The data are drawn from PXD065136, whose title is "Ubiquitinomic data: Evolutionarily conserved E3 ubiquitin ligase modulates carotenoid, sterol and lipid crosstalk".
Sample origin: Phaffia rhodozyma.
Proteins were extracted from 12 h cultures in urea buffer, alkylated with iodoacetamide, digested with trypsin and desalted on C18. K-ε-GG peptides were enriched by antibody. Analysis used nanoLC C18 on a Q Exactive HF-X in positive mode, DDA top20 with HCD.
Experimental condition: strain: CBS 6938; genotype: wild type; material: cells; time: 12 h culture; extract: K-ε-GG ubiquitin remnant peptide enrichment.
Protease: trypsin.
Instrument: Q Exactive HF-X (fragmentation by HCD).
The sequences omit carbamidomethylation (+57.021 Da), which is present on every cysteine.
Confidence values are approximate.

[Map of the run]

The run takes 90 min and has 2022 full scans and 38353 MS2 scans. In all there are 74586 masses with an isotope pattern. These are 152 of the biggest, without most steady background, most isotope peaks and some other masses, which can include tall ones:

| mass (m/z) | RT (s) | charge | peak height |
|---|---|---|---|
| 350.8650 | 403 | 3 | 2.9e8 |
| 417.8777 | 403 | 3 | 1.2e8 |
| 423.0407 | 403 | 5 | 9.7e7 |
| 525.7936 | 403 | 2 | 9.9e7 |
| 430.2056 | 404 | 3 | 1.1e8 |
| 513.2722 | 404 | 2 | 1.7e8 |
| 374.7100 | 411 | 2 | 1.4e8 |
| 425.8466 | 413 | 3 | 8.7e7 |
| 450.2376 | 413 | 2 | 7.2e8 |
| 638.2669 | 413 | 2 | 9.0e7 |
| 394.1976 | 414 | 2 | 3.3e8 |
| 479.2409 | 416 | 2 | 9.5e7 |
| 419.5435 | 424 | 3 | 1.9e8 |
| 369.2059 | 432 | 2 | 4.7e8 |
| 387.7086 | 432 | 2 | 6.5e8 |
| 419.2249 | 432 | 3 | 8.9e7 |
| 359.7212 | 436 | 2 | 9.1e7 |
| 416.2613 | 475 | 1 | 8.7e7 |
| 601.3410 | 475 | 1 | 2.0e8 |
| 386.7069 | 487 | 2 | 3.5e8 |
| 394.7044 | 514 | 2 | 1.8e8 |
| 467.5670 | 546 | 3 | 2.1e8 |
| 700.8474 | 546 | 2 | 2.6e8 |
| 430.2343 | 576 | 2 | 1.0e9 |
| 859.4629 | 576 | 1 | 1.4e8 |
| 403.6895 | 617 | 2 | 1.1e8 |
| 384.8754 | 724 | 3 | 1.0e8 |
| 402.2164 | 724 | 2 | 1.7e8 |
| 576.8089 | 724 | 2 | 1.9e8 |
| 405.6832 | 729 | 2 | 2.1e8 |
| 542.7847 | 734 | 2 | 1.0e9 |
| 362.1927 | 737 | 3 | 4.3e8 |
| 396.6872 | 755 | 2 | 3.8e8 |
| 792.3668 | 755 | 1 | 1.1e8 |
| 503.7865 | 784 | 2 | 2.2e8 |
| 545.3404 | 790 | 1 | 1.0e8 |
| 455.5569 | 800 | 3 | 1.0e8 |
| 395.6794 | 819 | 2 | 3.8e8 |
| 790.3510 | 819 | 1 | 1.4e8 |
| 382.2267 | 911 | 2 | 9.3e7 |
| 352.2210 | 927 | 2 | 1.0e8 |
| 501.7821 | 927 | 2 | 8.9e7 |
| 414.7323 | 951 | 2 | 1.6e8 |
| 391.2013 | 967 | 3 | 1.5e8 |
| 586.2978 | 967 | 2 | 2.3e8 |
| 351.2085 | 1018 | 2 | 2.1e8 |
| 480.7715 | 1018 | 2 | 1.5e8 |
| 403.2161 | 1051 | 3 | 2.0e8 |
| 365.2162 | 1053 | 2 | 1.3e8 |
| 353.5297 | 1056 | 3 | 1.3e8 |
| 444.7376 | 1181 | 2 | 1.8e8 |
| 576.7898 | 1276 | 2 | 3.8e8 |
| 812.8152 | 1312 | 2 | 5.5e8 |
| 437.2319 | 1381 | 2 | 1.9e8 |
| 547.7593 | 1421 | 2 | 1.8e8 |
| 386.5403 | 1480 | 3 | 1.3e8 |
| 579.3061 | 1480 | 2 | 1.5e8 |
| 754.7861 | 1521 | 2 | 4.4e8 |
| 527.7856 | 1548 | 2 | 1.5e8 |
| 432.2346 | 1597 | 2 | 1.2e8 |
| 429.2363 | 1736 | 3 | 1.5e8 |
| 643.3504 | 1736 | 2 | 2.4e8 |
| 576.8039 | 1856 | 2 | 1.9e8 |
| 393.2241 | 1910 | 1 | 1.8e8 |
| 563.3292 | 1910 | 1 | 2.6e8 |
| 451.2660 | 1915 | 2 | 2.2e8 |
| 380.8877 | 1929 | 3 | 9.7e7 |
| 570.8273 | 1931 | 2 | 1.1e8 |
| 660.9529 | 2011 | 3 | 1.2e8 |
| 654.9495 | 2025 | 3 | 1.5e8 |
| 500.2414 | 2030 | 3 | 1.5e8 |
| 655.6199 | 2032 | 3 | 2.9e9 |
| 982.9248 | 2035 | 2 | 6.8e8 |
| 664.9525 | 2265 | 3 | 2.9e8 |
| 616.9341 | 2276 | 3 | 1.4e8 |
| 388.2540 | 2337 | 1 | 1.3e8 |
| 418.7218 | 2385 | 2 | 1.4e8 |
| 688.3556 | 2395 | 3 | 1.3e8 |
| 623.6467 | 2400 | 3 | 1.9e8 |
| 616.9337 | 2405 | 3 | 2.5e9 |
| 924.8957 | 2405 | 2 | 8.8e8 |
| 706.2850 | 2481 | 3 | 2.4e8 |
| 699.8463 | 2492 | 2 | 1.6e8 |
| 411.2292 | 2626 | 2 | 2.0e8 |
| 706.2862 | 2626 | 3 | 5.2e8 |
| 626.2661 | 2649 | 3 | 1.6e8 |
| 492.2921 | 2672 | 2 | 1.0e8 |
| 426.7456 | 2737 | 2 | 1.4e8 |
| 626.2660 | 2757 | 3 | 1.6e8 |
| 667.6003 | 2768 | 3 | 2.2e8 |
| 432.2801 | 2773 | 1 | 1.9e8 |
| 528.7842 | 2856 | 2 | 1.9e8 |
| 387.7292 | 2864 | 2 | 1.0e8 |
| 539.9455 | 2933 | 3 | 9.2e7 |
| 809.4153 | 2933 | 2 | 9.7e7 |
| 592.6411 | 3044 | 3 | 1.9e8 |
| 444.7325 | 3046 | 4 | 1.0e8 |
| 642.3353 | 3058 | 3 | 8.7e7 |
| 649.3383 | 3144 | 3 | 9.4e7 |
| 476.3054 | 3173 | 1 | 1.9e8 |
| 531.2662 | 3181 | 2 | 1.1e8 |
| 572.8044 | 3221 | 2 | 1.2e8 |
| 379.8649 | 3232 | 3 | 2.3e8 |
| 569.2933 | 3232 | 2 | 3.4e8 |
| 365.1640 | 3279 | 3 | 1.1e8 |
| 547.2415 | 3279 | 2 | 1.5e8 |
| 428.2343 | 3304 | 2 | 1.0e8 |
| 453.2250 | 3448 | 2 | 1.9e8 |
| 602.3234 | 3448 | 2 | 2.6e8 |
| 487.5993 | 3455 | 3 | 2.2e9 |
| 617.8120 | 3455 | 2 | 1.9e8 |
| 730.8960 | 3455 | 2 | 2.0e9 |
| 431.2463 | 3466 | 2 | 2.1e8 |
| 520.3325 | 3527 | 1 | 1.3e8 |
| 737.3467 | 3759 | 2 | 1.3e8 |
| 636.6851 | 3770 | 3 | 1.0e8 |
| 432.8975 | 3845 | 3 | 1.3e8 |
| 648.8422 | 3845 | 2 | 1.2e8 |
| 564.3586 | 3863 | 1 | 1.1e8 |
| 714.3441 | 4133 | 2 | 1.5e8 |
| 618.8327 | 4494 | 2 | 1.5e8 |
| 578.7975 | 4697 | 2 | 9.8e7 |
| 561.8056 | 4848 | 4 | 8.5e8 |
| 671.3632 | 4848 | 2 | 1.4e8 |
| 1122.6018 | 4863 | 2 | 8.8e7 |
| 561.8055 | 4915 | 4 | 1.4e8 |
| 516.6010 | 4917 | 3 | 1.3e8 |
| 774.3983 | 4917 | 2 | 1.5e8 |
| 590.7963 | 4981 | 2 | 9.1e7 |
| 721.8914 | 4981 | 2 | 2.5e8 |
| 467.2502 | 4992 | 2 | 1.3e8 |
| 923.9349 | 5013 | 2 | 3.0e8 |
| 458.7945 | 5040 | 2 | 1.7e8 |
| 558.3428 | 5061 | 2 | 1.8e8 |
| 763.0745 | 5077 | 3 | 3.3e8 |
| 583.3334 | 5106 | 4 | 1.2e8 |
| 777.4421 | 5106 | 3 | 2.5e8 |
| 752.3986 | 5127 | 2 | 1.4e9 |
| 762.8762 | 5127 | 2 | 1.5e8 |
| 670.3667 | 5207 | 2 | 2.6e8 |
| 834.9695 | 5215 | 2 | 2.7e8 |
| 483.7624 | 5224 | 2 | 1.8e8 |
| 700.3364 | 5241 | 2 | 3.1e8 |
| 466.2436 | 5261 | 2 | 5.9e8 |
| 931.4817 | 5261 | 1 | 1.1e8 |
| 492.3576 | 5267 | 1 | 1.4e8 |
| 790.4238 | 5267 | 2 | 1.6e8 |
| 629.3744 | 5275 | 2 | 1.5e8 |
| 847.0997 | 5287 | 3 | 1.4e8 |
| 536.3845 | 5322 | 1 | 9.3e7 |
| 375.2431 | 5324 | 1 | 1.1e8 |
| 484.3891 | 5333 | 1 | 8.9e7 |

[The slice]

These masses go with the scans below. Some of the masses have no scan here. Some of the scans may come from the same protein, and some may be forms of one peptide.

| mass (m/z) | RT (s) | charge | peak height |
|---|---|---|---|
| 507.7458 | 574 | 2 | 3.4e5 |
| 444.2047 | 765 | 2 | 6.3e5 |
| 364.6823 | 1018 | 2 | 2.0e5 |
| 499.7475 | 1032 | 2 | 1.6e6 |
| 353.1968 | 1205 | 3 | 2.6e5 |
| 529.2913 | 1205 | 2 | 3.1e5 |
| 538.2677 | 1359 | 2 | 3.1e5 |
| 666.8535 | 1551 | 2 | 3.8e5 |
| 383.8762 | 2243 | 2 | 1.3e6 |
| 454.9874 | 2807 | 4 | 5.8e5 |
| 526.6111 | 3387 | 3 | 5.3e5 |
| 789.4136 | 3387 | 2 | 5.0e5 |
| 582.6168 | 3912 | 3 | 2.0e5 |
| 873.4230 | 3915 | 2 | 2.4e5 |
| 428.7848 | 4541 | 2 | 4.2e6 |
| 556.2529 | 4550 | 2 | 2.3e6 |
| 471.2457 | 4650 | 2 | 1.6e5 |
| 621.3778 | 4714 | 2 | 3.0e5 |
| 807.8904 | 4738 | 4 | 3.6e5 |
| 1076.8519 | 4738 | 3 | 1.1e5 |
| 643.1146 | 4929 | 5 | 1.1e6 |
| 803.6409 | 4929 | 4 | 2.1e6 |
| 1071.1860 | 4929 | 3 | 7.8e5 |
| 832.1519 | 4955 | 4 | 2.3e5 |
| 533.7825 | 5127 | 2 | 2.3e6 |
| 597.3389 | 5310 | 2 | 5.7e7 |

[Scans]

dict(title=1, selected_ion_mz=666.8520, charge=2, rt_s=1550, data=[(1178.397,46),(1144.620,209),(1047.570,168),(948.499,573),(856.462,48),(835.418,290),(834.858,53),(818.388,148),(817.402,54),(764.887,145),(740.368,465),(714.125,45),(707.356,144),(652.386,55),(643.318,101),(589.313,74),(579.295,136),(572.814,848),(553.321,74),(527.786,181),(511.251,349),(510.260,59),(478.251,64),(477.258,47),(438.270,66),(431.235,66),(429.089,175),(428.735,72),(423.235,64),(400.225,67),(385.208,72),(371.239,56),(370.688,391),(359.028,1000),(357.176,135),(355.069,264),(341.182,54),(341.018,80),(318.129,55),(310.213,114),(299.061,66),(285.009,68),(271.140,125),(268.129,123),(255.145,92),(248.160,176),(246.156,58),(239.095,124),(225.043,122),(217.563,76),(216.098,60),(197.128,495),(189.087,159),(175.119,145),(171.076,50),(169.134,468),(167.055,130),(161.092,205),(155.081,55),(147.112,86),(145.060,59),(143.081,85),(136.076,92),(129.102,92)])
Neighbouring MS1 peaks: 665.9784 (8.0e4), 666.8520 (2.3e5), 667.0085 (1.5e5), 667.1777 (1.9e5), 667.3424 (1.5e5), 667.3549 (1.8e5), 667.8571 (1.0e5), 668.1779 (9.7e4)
Identified fragments: y1 +K at 147.112, y2 +T at 248.160, y4 +TE at 478.251, y5 +T at 579.295, y6 +Q at 707.356, y7 +Q at 835.418, y8 +I at 948.499, y9 +V at 1047.570, y10 +P at 1144.620, y10^2 at 572.814, b2 +TS at 189.087, b4 +PV at 385.208, y1-H2O at 129.102, y7-H2O at 817.402, y7-NH3 at 818.388, b2-H2O at 171.076, b3-H2O at 268.129, a2 at 161.092, int PVI at 310.213, int PVIQ at 438.270
Interpretation: TSPVIQQTTETK
Match confidence: 99%

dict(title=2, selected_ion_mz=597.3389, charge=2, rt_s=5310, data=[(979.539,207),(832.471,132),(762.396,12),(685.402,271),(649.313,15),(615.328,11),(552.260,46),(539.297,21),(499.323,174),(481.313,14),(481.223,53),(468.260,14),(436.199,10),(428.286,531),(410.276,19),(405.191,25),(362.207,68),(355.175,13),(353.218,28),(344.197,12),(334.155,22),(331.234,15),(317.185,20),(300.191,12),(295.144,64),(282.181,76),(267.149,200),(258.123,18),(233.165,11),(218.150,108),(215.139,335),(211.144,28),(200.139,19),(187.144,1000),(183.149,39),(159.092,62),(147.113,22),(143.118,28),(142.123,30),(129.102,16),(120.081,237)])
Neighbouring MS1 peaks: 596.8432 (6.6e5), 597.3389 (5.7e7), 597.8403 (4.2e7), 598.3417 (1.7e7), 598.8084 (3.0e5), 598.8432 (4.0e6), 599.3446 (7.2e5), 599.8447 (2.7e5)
Identified fragments: y1 +K at 147.113, y2 +A at 218.150, y3 +I at 331.234, y4 +P at 428.286, y5 +A at 499.323, y6 +W at 685.402, y7 +F at 832.471, y8 +F at 979.539, b2 +TI at 215.139, b3 +F at 362.207, y1-H2O at 129.102, y2-H2O at 200.139, y4-H2O at 410.276, b3-H2O at 344.197, a2 at 187.144, int PI-CO at 183.149, int PI at 211.144, int WA at 258.123, int FF-CO at 267.149, int API at 282.181, int FF at 295.144, int FW at 334.155, int APIA at 353.218, int WAP at 355.175, int FWA at 405.191, int WAPI at 468.260, int FFW at 481.223, int FFWA at 552.260, imm(F) at 120.081, imm(W) at 159.092
Interpretation: TIFFWAPIAK
Match confidence: 99%

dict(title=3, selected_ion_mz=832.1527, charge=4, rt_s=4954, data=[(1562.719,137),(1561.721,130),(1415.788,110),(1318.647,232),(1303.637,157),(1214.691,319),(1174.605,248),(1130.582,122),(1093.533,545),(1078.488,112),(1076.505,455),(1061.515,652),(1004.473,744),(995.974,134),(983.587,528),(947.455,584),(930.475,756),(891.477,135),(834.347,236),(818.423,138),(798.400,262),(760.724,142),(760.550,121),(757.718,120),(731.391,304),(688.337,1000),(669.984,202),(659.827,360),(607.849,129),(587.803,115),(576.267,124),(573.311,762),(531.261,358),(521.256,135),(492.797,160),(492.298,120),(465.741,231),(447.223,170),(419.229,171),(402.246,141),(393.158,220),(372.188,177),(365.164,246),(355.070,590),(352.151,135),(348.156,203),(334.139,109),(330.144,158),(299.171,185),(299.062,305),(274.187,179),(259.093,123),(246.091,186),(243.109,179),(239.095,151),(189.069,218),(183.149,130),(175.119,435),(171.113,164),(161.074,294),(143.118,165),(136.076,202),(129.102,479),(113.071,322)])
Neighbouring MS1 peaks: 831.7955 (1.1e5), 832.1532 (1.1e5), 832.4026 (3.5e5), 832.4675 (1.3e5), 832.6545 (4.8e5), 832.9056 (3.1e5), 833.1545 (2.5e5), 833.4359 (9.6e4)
Identified fragments: y1 +R at 175.119, y2 +V at 274.187, y3 +Q at 402.246, y5 +GN at 573.311, y6 +D at 688.337, y7 +K[GG] at 930.475, y7^2 at 465.741, y8 +M at 1061.515, y8^2 at 531.261, y9 +I at 1174.605, y9^2 at 587.803, y10 +E at 1303.637, y12 +EE at 1561.721, y16^2 at 1004.473, y16^3 at 669.984, b2 +GM at 189.069, b3 +G at 246.091, b4 +F at 393.158, b5 +K at 521.256, b7 +PI at 731.391, b8 +S at 818.423, b10 +EE at 1076.505, b11 +K[GG] at 1318.647, b11^2 at 659.827, a2 at 161.074, a4 at 365.164, int NQ at 243.109, int EE at 259.093, int PSY-H2O at 330.144, int PSY at 348.156, int EK[GG] at 372.188, int PSYV at 447.223, int PSYVE at 576.267, int PISEEK[GG] at 798.400, imm(Y) at 136.076, y12 13C at 1562.719
Interpretation: GMGFKPISEEK[GG]PSYVEEEIMK[GG]DGNQVR
Match confidence: 90%

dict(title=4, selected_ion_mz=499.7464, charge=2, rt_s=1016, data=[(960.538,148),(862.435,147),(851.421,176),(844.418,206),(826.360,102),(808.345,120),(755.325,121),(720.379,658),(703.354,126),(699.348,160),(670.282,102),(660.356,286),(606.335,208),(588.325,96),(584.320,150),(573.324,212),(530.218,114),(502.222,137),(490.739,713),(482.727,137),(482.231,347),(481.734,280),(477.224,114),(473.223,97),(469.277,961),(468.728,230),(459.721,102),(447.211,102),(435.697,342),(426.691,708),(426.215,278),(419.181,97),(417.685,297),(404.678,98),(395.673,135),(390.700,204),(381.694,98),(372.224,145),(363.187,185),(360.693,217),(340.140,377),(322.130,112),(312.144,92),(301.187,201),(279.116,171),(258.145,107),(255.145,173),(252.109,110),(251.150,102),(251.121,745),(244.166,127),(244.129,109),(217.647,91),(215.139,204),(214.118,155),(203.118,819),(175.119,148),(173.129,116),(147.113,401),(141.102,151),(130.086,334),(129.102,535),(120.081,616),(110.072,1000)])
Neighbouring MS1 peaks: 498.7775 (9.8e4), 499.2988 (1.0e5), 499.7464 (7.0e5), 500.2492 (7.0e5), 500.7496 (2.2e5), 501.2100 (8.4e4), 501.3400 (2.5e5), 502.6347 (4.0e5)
Identified fragments: y1 +K at 147.113, y2 +P at 244.166, y3 +G at 301.187, y4 +A at 372.224, y5 +P at 469.277, y6 +H at 606.335, y7 +N at 720.379, y7^2 at 360.693, y8 +M at 851.421, y8^2 at 426.215, b2 +FM at 279.116, b4 +NH at 530.218, b7 +PAG at 755.325, b8^2 +P at 426.691, y1-H2O at 129.102, y1-NH3 at 130.086, y7-NH3 at 703.354, b8-H2O^2 at 417.685, a2 at 251.121, a4 at 502.222, precursor-H2O^2 at 490.739, int NH at 252.109, imm(H) at 110.072, imm(F) at 120.081
Interpretation: FMNHPAGPK
Match confidence: 99%

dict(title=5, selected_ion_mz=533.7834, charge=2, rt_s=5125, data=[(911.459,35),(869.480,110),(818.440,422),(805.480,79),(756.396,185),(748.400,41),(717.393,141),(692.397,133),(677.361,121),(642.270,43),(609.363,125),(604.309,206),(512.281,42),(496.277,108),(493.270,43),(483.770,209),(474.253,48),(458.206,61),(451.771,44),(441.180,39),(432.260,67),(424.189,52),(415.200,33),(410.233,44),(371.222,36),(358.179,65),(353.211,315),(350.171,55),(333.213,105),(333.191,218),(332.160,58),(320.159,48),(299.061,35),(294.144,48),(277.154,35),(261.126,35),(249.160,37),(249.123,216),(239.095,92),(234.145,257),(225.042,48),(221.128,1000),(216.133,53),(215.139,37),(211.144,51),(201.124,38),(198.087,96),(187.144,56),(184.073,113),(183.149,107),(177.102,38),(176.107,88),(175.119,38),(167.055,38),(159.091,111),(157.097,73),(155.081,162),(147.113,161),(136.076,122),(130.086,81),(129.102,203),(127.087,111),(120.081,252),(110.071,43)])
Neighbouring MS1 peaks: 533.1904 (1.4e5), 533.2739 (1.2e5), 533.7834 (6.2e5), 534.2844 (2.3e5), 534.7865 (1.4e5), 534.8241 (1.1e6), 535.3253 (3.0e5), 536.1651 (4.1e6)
Identified fragments: y1 +K at 147.113, y2 +W at 333.191, y3 +V at 432.260, y5 +GD at 604.309, y6 +L at 717.393, y7 +T at 818.440, b2 +TF at 249.123, b3 +T at 350.171, y1-H2O at 129.102, y1-NH3 at 130.086, y5-NH3^2 at 294.144, y8-H2O^2 at 474.253, b3-H2O at 332.160, a2 at 221.128, int TL-CO at 187.144, int TL at 215.139, int GDVW at 458.206, imm(F) at 120.081, imm(W) at 159.091
Interpretation: TFTLGDVWK
Match confidence: 99%

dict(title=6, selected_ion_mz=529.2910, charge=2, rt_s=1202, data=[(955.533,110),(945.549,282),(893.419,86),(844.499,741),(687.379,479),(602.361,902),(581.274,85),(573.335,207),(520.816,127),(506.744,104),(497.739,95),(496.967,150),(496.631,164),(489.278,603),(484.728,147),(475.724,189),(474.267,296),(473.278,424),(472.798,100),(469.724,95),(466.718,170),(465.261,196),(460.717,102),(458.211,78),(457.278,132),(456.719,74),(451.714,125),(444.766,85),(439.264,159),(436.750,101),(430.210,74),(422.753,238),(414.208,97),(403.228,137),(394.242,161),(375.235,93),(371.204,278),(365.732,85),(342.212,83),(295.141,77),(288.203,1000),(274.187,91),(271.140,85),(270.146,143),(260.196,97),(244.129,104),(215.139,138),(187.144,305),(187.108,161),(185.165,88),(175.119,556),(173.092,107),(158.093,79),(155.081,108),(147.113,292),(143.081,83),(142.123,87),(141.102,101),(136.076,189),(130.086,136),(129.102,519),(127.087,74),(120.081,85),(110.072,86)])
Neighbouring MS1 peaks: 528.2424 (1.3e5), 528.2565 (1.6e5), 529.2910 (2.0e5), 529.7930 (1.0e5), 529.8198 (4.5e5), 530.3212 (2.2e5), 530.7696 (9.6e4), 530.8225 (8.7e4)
Identified fragments: y1 +R at 175.119, y2 +L at 288.203, y3 +D at 403.228, y4 +A at 474.267, y5 +V at 573.335, y6 +N at 687.379, y7^2 +K[GG] at 465.261, b3 +AGK[GG] at 371.204, y1-NH3 at 158.093, int GK[GG]N at 414.208
Interpretation: AGK[GG]NVADLR
Match confidence: 99%

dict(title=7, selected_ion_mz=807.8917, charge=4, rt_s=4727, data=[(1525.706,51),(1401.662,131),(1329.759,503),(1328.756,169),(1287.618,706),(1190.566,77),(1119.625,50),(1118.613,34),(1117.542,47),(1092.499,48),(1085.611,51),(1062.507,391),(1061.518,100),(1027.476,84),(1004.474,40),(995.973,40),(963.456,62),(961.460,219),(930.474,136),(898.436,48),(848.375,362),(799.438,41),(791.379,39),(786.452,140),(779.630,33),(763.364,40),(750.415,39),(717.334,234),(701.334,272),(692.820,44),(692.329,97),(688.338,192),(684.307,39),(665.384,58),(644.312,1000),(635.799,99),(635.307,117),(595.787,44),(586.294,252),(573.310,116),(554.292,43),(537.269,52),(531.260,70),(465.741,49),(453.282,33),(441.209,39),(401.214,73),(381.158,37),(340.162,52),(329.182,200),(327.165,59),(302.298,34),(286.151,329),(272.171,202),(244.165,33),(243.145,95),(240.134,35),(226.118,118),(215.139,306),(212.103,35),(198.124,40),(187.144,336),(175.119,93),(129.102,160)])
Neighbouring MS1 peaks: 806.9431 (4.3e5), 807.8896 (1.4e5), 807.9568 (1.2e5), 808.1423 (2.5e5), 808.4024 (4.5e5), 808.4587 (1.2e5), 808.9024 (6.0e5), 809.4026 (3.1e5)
Identified fragments: y1 +R at 175.119, y5 at 573.310, y6 +D at 688.338, y7 +K[GG] at 930.474, y7^2 at 465.741, y8 +M at 1061.518, y8^2 at 531.260, y16^2 at 1004.474, b9 at 963.456, b10 +E at 1092.499, b16^2 at 898.436, b18^2 +EE at 1027.476, y16-NH3^2 at 995.973
Interpretation: GM[Oxidation]GFKPISEEKPSYVEEEIMK[GG]DGNQVR with an M+1 precursor
Match confidence: 90%

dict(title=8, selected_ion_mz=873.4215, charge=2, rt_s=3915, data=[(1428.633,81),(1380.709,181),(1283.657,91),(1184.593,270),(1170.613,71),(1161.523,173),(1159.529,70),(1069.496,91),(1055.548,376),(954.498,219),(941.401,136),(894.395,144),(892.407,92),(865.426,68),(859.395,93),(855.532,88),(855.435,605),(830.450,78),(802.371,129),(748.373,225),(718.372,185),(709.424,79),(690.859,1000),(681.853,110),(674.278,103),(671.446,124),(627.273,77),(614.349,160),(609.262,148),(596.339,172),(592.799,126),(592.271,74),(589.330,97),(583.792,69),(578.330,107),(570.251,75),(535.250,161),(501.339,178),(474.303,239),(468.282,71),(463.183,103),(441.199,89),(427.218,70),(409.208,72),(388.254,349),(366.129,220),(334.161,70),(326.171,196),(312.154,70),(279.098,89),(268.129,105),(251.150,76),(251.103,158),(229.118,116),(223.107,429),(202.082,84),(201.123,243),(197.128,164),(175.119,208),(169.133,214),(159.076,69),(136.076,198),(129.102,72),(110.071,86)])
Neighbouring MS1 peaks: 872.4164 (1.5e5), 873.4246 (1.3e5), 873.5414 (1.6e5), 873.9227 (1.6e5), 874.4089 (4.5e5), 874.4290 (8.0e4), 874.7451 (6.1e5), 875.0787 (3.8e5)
Identified fragments: y1 +R at 175.119, y4 +SVL at 474.303, y5 +D at 589.330, y6 +E at 718.372, y7 +H at 855.435, y8 +V at 954.498, y9 +T at 1055.548, y10 +E at 1184.593, y10^2 at 592.799, y11 +V at 1283.657, y12 +P at 1380.709, y12^2 at 690.859, y13^2 +D at 748.373, b2 +SY at 251.103, b3 +D at 366.129, b4 +P at 463.183, y10-H2O^2 at 583.792, y12-H2O^2 at 681.853, b10-H2O^2 at 570.251, a2 at 223.107, int PV-CO at 169.133, int PV at 197.128, int TV at 201.123, int VE at 229.118, int YD at 279.098, int DPV at 312.154, int PVE at 326.171, int PVET at 427.218, int DPVE at 441.199, imm(H) at 110.071, imm(Y) at 136.076
Interpretation: SYDPVETVHEDSVLR
Match confidence: 99%

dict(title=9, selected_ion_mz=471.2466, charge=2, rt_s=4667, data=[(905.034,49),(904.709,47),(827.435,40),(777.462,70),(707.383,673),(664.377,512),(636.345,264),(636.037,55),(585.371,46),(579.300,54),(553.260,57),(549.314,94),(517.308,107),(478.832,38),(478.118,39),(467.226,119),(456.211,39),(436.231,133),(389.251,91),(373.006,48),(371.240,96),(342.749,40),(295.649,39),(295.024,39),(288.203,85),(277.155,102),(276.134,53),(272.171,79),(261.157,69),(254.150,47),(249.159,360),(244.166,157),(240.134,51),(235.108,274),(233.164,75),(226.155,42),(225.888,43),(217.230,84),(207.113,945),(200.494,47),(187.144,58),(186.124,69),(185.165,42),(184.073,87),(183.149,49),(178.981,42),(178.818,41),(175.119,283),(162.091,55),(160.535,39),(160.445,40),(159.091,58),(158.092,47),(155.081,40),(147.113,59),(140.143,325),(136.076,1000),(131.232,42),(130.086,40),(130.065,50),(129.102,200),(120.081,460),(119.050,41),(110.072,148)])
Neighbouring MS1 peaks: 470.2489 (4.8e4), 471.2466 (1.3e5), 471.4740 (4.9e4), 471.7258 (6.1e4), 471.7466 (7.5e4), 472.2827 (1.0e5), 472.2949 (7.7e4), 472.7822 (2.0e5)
Identified fragments: y1 +R at 175.119, y3 +FN at 436.231, y4 +I at 549.314, y5 +S at 636.345, y6 +A at 707.383, b2 +SF at 235.108, y1-NH3 at 158.092, a2 at 207.113, imm(F) at 120.081
Interpretation: SFASIFNR
Match confidence: 99%
Apparently also in the isolation window: YLFQLTR/2 at m/z 470.77, with b2 at 277.155, y3 at 389.251, y4 at 517.308, y5 at 664.377, y6 at 777.462

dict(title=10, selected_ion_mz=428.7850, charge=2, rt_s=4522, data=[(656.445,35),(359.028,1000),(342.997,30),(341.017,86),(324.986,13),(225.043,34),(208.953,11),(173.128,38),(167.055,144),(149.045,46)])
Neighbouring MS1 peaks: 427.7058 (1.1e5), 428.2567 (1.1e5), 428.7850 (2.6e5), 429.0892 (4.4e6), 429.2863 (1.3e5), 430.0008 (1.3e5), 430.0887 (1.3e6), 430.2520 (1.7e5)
Identified fragments: y6 at 656.445, a2 at 173.128
Interpretation: SLGLVVLR
Match confidence: 60%
Lower-ranked matches: something unlisted [40%]

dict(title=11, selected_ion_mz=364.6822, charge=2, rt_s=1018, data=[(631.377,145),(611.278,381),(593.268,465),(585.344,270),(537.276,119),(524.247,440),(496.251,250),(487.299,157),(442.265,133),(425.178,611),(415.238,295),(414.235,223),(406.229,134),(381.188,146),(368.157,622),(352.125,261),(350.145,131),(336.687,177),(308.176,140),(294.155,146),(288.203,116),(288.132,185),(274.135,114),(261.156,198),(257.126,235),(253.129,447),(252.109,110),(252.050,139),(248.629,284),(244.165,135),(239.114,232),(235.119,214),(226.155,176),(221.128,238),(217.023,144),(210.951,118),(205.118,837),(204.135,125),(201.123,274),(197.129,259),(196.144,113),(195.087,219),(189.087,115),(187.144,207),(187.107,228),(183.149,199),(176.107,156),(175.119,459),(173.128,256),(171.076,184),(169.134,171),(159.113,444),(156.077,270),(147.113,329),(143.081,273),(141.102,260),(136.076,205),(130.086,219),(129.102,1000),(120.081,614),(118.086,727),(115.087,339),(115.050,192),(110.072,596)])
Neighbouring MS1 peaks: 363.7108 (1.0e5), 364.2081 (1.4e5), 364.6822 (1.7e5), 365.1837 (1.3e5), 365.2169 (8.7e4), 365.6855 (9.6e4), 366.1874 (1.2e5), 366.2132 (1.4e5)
Identified fragments: y1 +V at 118.086, y2 +S at 205.118, b3 +TEH at 368.157, b4 +G at 425.178, b5 +V at 524.247, b6 +S at 611.278, y2-H2O at 187.107, b3-H2O at 350.145, b6-H2O at 593.268, a5 at 496.251, int HGV at 294.155, int HGVS at 381.188, imm(H) at 110.072
Interpretation: TEHGVSV
Match confidence: 45%
Lower-ranked matches: something unlisted [55%]

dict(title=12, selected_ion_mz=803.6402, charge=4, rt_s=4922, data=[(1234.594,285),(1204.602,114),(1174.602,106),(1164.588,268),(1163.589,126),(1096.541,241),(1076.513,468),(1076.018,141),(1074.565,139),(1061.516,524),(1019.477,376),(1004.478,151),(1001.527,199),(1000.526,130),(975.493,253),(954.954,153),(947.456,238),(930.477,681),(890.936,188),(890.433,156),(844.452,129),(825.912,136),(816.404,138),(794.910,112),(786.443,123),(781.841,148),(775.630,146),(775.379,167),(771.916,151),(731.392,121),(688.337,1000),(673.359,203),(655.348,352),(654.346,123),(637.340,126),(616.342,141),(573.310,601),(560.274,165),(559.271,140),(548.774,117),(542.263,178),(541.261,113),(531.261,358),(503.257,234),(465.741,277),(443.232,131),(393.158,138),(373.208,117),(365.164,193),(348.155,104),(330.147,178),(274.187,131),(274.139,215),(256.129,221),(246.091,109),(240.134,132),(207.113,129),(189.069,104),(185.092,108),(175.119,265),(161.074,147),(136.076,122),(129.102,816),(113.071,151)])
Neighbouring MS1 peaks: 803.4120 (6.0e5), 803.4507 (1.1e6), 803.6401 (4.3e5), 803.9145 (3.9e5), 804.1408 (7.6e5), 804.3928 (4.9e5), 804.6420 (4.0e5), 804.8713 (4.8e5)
Relative to scan 3, this peptide measures about 114.05 Da lighter. Shared peaks include that scan's y5, y6, y7, y7^2, y8, y8^2, y9 and y16^2. Moved by the same mass: scan 3's b11 to 1204.602.
Identified fragments: y1 +R at 175.119, y2 +V at 274.187, y5 +GNQ at 573.310, y6 +D at 688.337, y7 +K[GG] at 930.477, y7^2 at 465.741, y8 +M at 1061.516, y8^2 at 531.261, y9 +I at 1174.602, y16^2 at 1004.478, b2 +GM at 189.069, b3 +G at 246.091, b4 +F at 393.158, b7 +KPI at 731.392, b9 +SE at 947.456, b10 +E at 1076.513, b11 +K at 1204.602, b15^2 at 825.912, b16^2 +E at 890.433, b17^2 +E at 954.954, b18^2 +E at 1019.477, b19^2 +I at 1076.018, a2 at 161.074, a4 at 365.164, int PS at 185.092, int PSY at 348.155, imm(Y) at 136.076, b16^2 13C at 890.936
Interpretation: GMGFKPISEEKPSYVEEEIMK[GG]DGNQVR
Match confidence: 99%
Apparently also in the isolation window: TPMLYALATCHSLK/2 at m/z 803.41, with b3 at 330.147, b4 at 443.232, y7 at 816.404, y9 at 1000.526, y10 at 1163.589

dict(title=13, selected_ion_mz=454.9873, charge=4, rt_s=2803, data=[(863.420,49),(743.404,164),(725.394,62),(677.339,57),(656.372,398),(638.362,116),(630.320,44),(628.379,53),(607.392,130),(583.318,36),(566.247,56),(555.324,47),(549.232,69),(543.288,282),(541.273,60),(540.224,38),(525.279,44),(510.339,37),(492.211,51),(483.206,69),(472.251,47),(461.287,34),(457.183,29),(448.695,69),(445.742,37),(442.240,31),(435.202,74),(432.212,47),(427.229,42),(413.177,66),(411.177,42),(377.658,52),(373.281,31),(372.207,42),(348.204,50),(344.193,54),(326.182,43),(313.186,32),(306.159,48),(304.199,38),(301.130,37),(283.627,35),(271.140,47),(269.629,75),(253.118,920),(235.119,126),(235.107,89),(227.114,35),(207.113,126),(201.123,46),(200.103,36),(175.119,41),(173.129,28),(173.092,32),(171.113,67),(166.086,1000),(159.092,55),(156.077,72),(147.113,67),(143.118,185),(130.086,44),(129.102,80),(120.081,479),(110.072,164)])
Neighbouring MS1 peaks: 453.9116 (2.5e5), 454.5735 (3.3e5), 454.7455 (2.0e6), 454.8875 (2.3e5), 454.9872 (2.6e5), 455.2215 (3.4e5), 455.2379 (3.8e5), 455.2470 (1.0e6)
Identified fragments: y1 +K at 147.113, y3 +II at 373.281, y4 +H at 510.339, y5 +P at 607.392, y5^2 at 304.199, b2 +HY at 301.130, b4 +QH at 566.247, b4^2 at 283.627, b6^2 +MG at 377.658, b7^2 +A at 413.177, b8^2 +A at 448.695, b9^2 +S at 492.211, b10^2 +N at 549.232, y1-H2O at 129.102, y1-NH3 at 130.086, b3-H2O at 411.177, b9-H2O^2 at 483.206, b10-H2O^2 at 540.224, imm(H) at 110.072
Interpretation: HYQHMGAASNLPHIIK
Match confidence: 99%

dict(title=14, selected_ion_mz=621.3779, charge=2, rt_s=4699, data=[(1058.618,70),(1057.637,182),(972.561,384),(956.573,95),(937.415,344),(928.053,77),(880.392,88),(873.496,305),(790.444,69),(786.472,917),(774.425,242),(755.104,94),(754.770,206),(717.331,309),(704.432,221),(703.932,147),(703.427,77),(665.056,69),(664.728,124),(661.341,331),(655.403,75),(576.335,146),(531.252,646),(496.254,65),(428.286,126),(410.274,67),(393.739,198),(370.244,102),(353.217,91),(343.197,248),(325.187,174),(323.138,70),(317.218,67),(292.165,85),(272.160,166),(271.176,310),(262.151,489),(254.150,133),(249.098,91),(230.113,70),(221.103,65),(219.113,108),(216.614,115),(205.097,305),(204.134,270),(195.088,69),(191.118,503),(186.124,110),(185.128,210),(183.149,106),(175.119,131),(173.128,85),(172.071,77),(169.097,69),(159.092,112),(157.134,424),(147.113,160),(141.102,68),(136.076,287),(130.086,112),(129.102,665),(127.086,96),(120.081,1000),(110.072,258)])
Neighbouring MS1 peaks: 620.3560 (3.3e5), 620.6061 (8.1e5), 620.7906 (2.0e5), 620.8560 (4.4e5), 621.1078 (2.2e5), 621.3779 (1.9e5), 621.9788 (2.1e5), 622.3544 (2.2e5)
Identified fragments: y1 +K at 147.113, y6 at 576.335, y8 +PL at 786.472, y8^2 at 393.739, y10 +GL at 956.573, b2 +AI at 185.128, b4 +TG at 343.197, y1-H2O at 129.102, y1-NH3 at 130.086, b4-H2O at 325.187, a2 at 157.134, int ITG-H2O at 254.150, int ITG at 272.160
Interpretation: AITGLPLGSTALK
Match confidence: 99%
Apparently also in the isolation window: FGVGYWPGDSR/2 at m/z 620.79, with y1 at 175.119, b2 at 205.097, y2 at 262.151, y5 at 531.252, y6 at 717.331, y7 at 880.392, y8 at 937.415

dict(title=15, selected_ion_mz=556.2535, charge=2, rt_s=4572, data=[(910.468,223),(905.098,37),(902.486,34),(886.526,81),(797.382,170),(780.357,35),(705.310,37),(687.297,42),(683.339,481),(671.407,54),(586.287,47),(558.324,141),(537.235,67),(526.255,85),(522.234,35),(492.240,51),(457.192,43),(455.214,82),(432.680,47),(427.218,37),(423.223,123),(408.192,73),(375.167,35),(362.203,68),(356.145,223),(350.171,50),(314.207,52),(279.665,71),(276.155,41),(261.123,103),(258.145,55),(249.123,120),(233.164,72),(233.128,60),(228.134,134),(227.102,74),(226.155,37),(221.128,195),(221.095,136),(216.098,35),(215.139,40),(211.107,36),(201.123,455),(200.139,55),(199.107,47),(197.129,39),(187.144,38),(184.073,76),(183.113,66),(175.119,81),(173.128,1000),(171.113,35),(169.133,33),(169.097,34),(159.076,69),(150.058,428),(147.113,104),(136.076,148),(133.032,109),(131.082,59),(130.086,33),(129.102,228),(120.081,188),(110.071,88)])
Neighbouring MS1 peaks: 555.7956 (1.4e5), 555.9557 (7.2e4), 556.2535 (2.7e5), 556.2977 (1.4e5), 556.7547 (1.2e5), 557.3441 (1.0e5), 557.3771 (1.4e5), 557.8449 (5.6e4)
Identified fragments: no assignments
Interpretation: no peptide assigned
A peptide near this m/z would explain some peaks: SLLNPYFEK/2 at m/z 555.80, with y1 at 147.113, b2 at 201.123, y2 at 276.155, b3 at 314.207, y3 at 423.223, y4 at 586.287, y5 at 683.339, y6 at 797.382, y7 at 910.468

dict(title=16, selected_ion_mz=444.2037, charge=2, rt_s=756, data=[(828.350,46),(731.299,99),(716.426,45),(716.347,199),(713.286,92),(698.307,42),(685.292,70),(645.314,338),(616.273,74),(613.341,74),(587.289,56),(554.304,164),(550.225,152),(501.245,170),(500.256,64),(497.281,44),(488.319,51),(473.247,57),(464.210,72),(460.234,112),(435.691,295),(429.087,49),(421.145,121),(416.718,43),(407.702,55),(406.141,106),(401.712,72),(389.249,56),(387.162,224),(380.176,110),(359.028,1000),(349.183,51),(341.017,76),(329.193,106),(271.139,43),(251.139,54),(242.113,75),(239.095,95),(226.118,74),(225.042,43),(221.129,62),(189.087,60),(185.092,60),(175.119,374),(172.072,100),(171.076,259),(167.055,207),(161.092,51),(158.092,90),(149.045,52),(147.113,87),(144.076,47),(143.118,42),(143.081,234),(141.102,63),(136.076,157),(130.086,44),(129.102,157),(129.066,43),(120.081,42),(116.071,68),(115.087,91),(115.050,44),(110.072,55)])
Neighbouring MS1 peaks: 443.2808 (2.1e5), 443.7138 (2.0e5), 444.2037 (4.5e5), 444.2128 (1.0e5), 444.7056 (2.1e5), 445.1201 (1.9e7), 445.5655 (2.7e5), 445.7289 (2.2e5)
Identified fragments: no assignments
Interpretation: unknown

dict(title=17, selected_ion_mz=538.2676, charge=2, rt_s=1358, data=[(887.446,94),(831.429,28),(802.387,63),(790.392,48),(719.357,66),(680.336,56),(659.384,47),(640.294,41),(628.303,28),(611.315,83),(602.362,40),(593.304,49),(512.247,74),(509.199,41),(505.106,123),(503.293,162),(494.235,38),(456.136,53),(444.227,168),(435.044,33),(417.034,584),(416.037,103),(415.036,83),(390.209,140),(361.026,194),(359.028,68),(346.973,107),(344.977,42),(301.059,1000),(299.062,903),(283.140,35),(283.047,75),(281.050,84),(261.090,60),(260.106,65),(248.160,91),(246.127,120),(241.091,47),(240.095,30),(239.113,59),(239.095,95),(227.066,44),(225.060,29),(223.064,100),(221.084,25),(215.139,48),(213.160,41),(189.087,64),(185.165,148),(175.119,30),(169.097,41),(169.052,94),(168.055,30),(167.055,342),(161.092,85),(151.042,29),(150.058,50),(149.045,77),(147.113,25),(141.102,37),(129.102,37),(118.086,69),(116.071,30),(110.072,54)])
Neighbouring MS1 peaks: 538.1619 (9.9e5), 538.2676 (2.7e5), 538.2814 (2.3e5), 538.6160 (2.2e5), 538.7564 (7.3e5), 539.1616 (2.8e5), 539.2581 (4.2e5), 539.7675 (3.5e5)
Identified fragments: y1 +K at 147.113, y2 +T at 248.160, y6 at 719.357, y7 +A at 790.392, y8 +P at 887.446, y8^2 at 444.227, b2 +TS at 189.087, y1-H2O at 129.102, a2 at 161.092
Interpretation: TSPANLEDTK
Match confidence: 90%

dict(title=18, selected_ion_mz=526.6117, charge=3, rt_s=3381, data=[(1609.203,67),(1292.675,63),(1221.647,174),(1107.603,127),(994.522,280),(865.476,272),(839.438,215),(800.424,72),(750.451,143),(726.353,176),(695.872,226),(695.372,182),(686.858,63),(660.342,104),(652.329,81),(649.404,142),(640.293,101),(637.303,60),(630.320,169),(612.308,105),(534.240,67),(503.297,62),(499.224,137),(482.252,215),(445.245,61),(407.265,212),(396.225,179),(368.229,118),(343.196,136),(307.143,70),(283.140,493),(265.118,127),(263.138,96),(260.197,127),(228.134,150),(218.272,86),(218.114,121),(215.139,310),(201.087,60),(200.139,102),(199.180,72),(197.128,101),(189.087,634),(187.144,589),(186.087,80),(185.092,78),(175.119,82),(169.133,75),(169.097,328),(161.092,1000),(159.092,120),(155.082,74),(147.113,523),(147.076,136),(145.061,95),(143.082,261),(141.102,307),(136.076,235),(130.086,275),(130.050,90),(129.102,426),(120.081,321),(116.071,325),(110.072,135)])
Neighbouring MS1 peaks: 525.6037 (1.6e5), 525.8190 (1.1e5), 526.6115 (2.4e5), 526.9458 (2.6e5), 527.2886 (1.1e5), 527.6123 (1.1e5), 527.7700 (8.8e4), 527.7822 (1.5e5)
Against scan 17, this peptide measures about 502.29 Da heavier. The peaks in common include scan 17's b2 and y1. Shifted by that mass, divided by the ion's charge: that scan's y2 to 750.451 (y5 here), y6 to 1221.647 (y9 here), y7 to 1292.675 (y10 here), y8^2 to 695.372 (y11^2 here).
Identified fragments: y1 +K at 147.113, y2 +I at 260.197, y3 +F at 407.265, y4 +K[GG] at 649.404, y5 +T at 750.451, y6 +D at 865.476, y7 +E at 994.522, y8 +L at 1107.603, y9 +N at 1221.647, y10 +A at 1292.675, y11^2 +P at 695.372, b2 +TS at 189.087, y1-H2O at 129.102, y1-NH3 at 130.086, y11-NH3^2 at 686.858, a2 at 161.092, int PAN at 283.140, int PANL at 396.225, int K[GG]FI at 503.297, int PANLED at 640.293, imm(F) at 120.081, y11^2 13C at 695.872
Interpretation: TSPANLEDTK[GG]FIK
Match confidence: 99%

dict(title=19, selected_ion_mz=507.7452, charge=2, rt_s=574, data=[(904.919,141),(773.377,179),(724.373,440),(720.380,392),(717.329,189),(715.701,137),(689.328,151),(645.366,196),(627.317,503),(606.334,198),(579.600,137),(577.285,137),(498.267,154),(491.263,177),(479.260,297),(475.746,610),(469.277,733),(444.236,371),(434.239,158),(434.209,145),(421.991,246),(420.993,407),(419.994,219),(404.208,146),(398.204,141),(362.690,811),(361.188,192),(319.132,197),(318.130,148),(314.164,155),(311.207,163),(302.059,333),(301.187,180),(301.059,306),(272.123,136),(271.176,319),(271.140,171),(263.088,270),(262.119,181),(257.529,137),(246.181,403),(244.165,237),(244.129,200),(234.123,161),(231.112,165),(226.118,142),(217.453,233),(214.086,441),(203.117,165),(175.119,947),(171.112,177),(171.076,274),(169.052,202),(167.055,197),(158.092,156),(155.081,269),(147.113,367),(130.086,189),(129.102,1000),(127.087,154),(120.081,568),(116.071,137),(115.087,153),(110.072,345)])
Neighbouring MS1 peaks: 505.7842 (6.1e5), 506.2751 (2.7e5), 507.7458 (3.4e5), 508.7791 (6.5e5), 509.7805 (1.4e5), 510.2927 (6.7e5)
Against scan 4, the neutral mass is about 16.00 Da heavier. Shared peaks include that scan's y1, y2, y3, y5, y6 and y7. Shifted by that mass, divided by the ion's charge: scan 4's y8^2 to 434.209.
Identified fragments: y1 +K at 147.113, y2 +P at 244.165, y3 +G at 301.187, y5 +PA at 469.277, y6 +H at 606.334, y7 +N at 720.380, y8^2 +M[Oxidation] at 434.209, y1-H2O at 129.102, y1-NH3 at 130.086, b2-CH4SO at 231.112, precursor-CH4SO^2 at 475.746, imm(H) at 110.072, imm(F) at 120.081
Interpretation: FM[Oxidation]NHPAGPK
Match confidence: 99%

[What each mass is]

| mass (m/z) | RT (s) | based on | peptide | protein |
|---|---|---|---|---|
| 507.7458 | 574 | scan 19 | FM[Oxidation]NHPAGPK | Mitochondrial pyruvate carrier (A0A0F7SQW1) |
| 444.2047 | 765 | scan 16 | no label | - |
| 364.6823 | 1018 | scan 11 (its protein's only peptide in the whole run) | TEHGVSV (only a guess) | LisH motif-containing protein (A0A0F7SRV6), if the peptide is right (rests on one peptide) |
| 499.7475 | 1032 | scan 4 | FMNHPAGPK | Mitochondrial pyruvate carrier (A0A0F7SQW1) |
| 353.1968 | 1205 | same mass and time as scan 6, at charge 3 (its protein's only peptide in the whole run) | AGK[GG]NVADLR | Cytoplasm protein (A0A0F7SVE3) (rests on one peptide) |
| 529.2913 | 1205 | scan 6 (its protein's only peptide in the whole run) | AGK[GG]NVADLR | Cytoplasm protein (A0A0F7SVE3) (rests on one peptide) |
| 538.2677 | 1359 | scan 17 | TSPANLEDTK | Nucleoside diphosphate-sugar hydrolase of the MutT (NUDIX) family (A0A0F7SV52) |
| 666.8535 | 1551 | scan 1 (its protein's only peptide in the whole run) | TSPVIQQTTETK | Predicted N6-adenine methylase involved in transcription regulation (A0A0F7SYQ4) (rests on one peptide) |
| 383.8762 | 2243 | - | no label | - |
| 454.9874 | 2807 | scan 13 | HYQHMGAASNLPHIIK | Protein MM3350-like domain (A0A0F7SS78) |
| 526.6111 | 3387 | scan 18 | TSPANLEDTK[GG]FIK | Nucleoside diphosphate-sugar hydrolase of the MutT (NUDIX) family (A0A0F7SV52) |
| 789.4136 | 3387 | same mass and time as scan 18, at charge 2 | TSPANLEDTK[GG]FIK | Nucleoside diphosphate-sugar hydrolase of the MutT (NUDIX) family (A0A0F7SV52) |
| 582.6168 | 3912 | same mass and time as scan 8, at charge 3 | SYDPVETVHEDSVLR | Phosphoribosylaminoimidazole carboxylase (A0A0F7SI68) |
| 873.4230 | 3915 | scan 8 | SYDPVETVHEDSVLR | Phosphoribosylaminoimidazole carboxylase (A0A0F7SI68) |
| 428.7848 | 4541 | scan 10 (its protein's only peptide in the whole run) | SLGLVVLR (uncertain) | U6 snrna-associated sm-like protein lsm7 (A0A0F7SPV5), if the peptide is right (rests on one peptide) |
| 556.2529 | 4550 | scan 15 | no label | - |
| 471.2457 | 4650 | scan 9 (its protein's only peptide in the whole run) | SFASIFNR | -domain-containing protein (A0A0F7SLY4) (rests on one peptide) |
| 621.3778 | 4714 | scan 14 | AITGLPLGSTALK | Phosphoribosylaminoimidazole carboxylase (A0A0F7SI68) |
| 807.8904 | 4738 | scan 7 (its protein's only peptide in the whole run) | GM[Oxidation]GFKPISEEKPSYVEEEIMK[GG]DGNQVR with an M+1 precursor | MHYT (A0A0F7SWQ5) (rests on one peptide) |
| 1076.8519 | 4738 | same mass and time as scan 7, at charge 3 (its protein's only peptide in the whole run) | GM[Oxidation]GFKPISEEKPSYVEEEIMK[GG]DGNQVR with an M+1 precursor | MHYT (A0A0F7SWQ5) (rests on one peptide) |
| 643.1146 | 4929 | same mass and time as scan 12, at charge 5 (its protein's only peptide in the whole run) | GMGFKPISEEKPSYVEEEIMK[GG]DGNQVR | MHYT (A0A0F7SWQ5) (rests on one peptide) |
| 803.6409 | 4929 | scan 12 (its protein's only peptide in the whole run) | GMGFKPISEEKPSYVEEEIMK[GG]DGNQVR | MHYT (A0A0F7SWQ5) (rests on one peptide) |
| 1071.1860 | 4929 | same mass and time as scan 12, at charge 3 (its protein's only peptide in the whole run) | GMGFKPISEEKPSYVEEEIMK[GG]DGNQVR | MHYT (A0A0F7SWQ5) (rests on one peptide) |
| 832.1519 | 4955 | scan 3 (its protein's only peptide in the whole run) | GMGFKPISEEK[GG]PSYVEEEIMK[GG]DGNQVR | MHYT (A0A0F7SWQ5) (rests on one peptide) |
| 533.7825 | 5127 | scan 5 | TFTLGDVWK | Protein MM3350-like domain (A0A0F7SS78) |
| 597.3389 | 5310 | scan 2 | TIFFWAPIAK | Mitochondrial pyruvate carrier (A0A0F7SQW1) |

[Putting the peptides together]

- Scans 2, 4 and 19: 2 peptides of Mitochondrial pyruvate carrier (A0A0F7SQW1, Phaffia rhodozyma). These scans cover residues 16-34 of its 121 residues.
- Scans 5 and 13: 2 peptides of Protein MM3350-like domain (A0A0F7SS78, Phaffia rhodozyma). These scans cover residues 107-115 and 146-161 of its 214 residues.
- Scans 8 and 14: 2 peptides of Phosphoribosylaminoimidazole carboxylase (A0A0F7SI68, Phaffia rhodozyma). These scans cover residues 221-235 and 313-325 of its 593 residues.
- Scans 17 and 18: 2 peptides of Nucleoside diphosphate-sugar hydrolase of the MutT (NUDIX) family (A0A0F7SV52, Phaffia rhodozyma). These scans cover residues 14-26 of its 222 residues.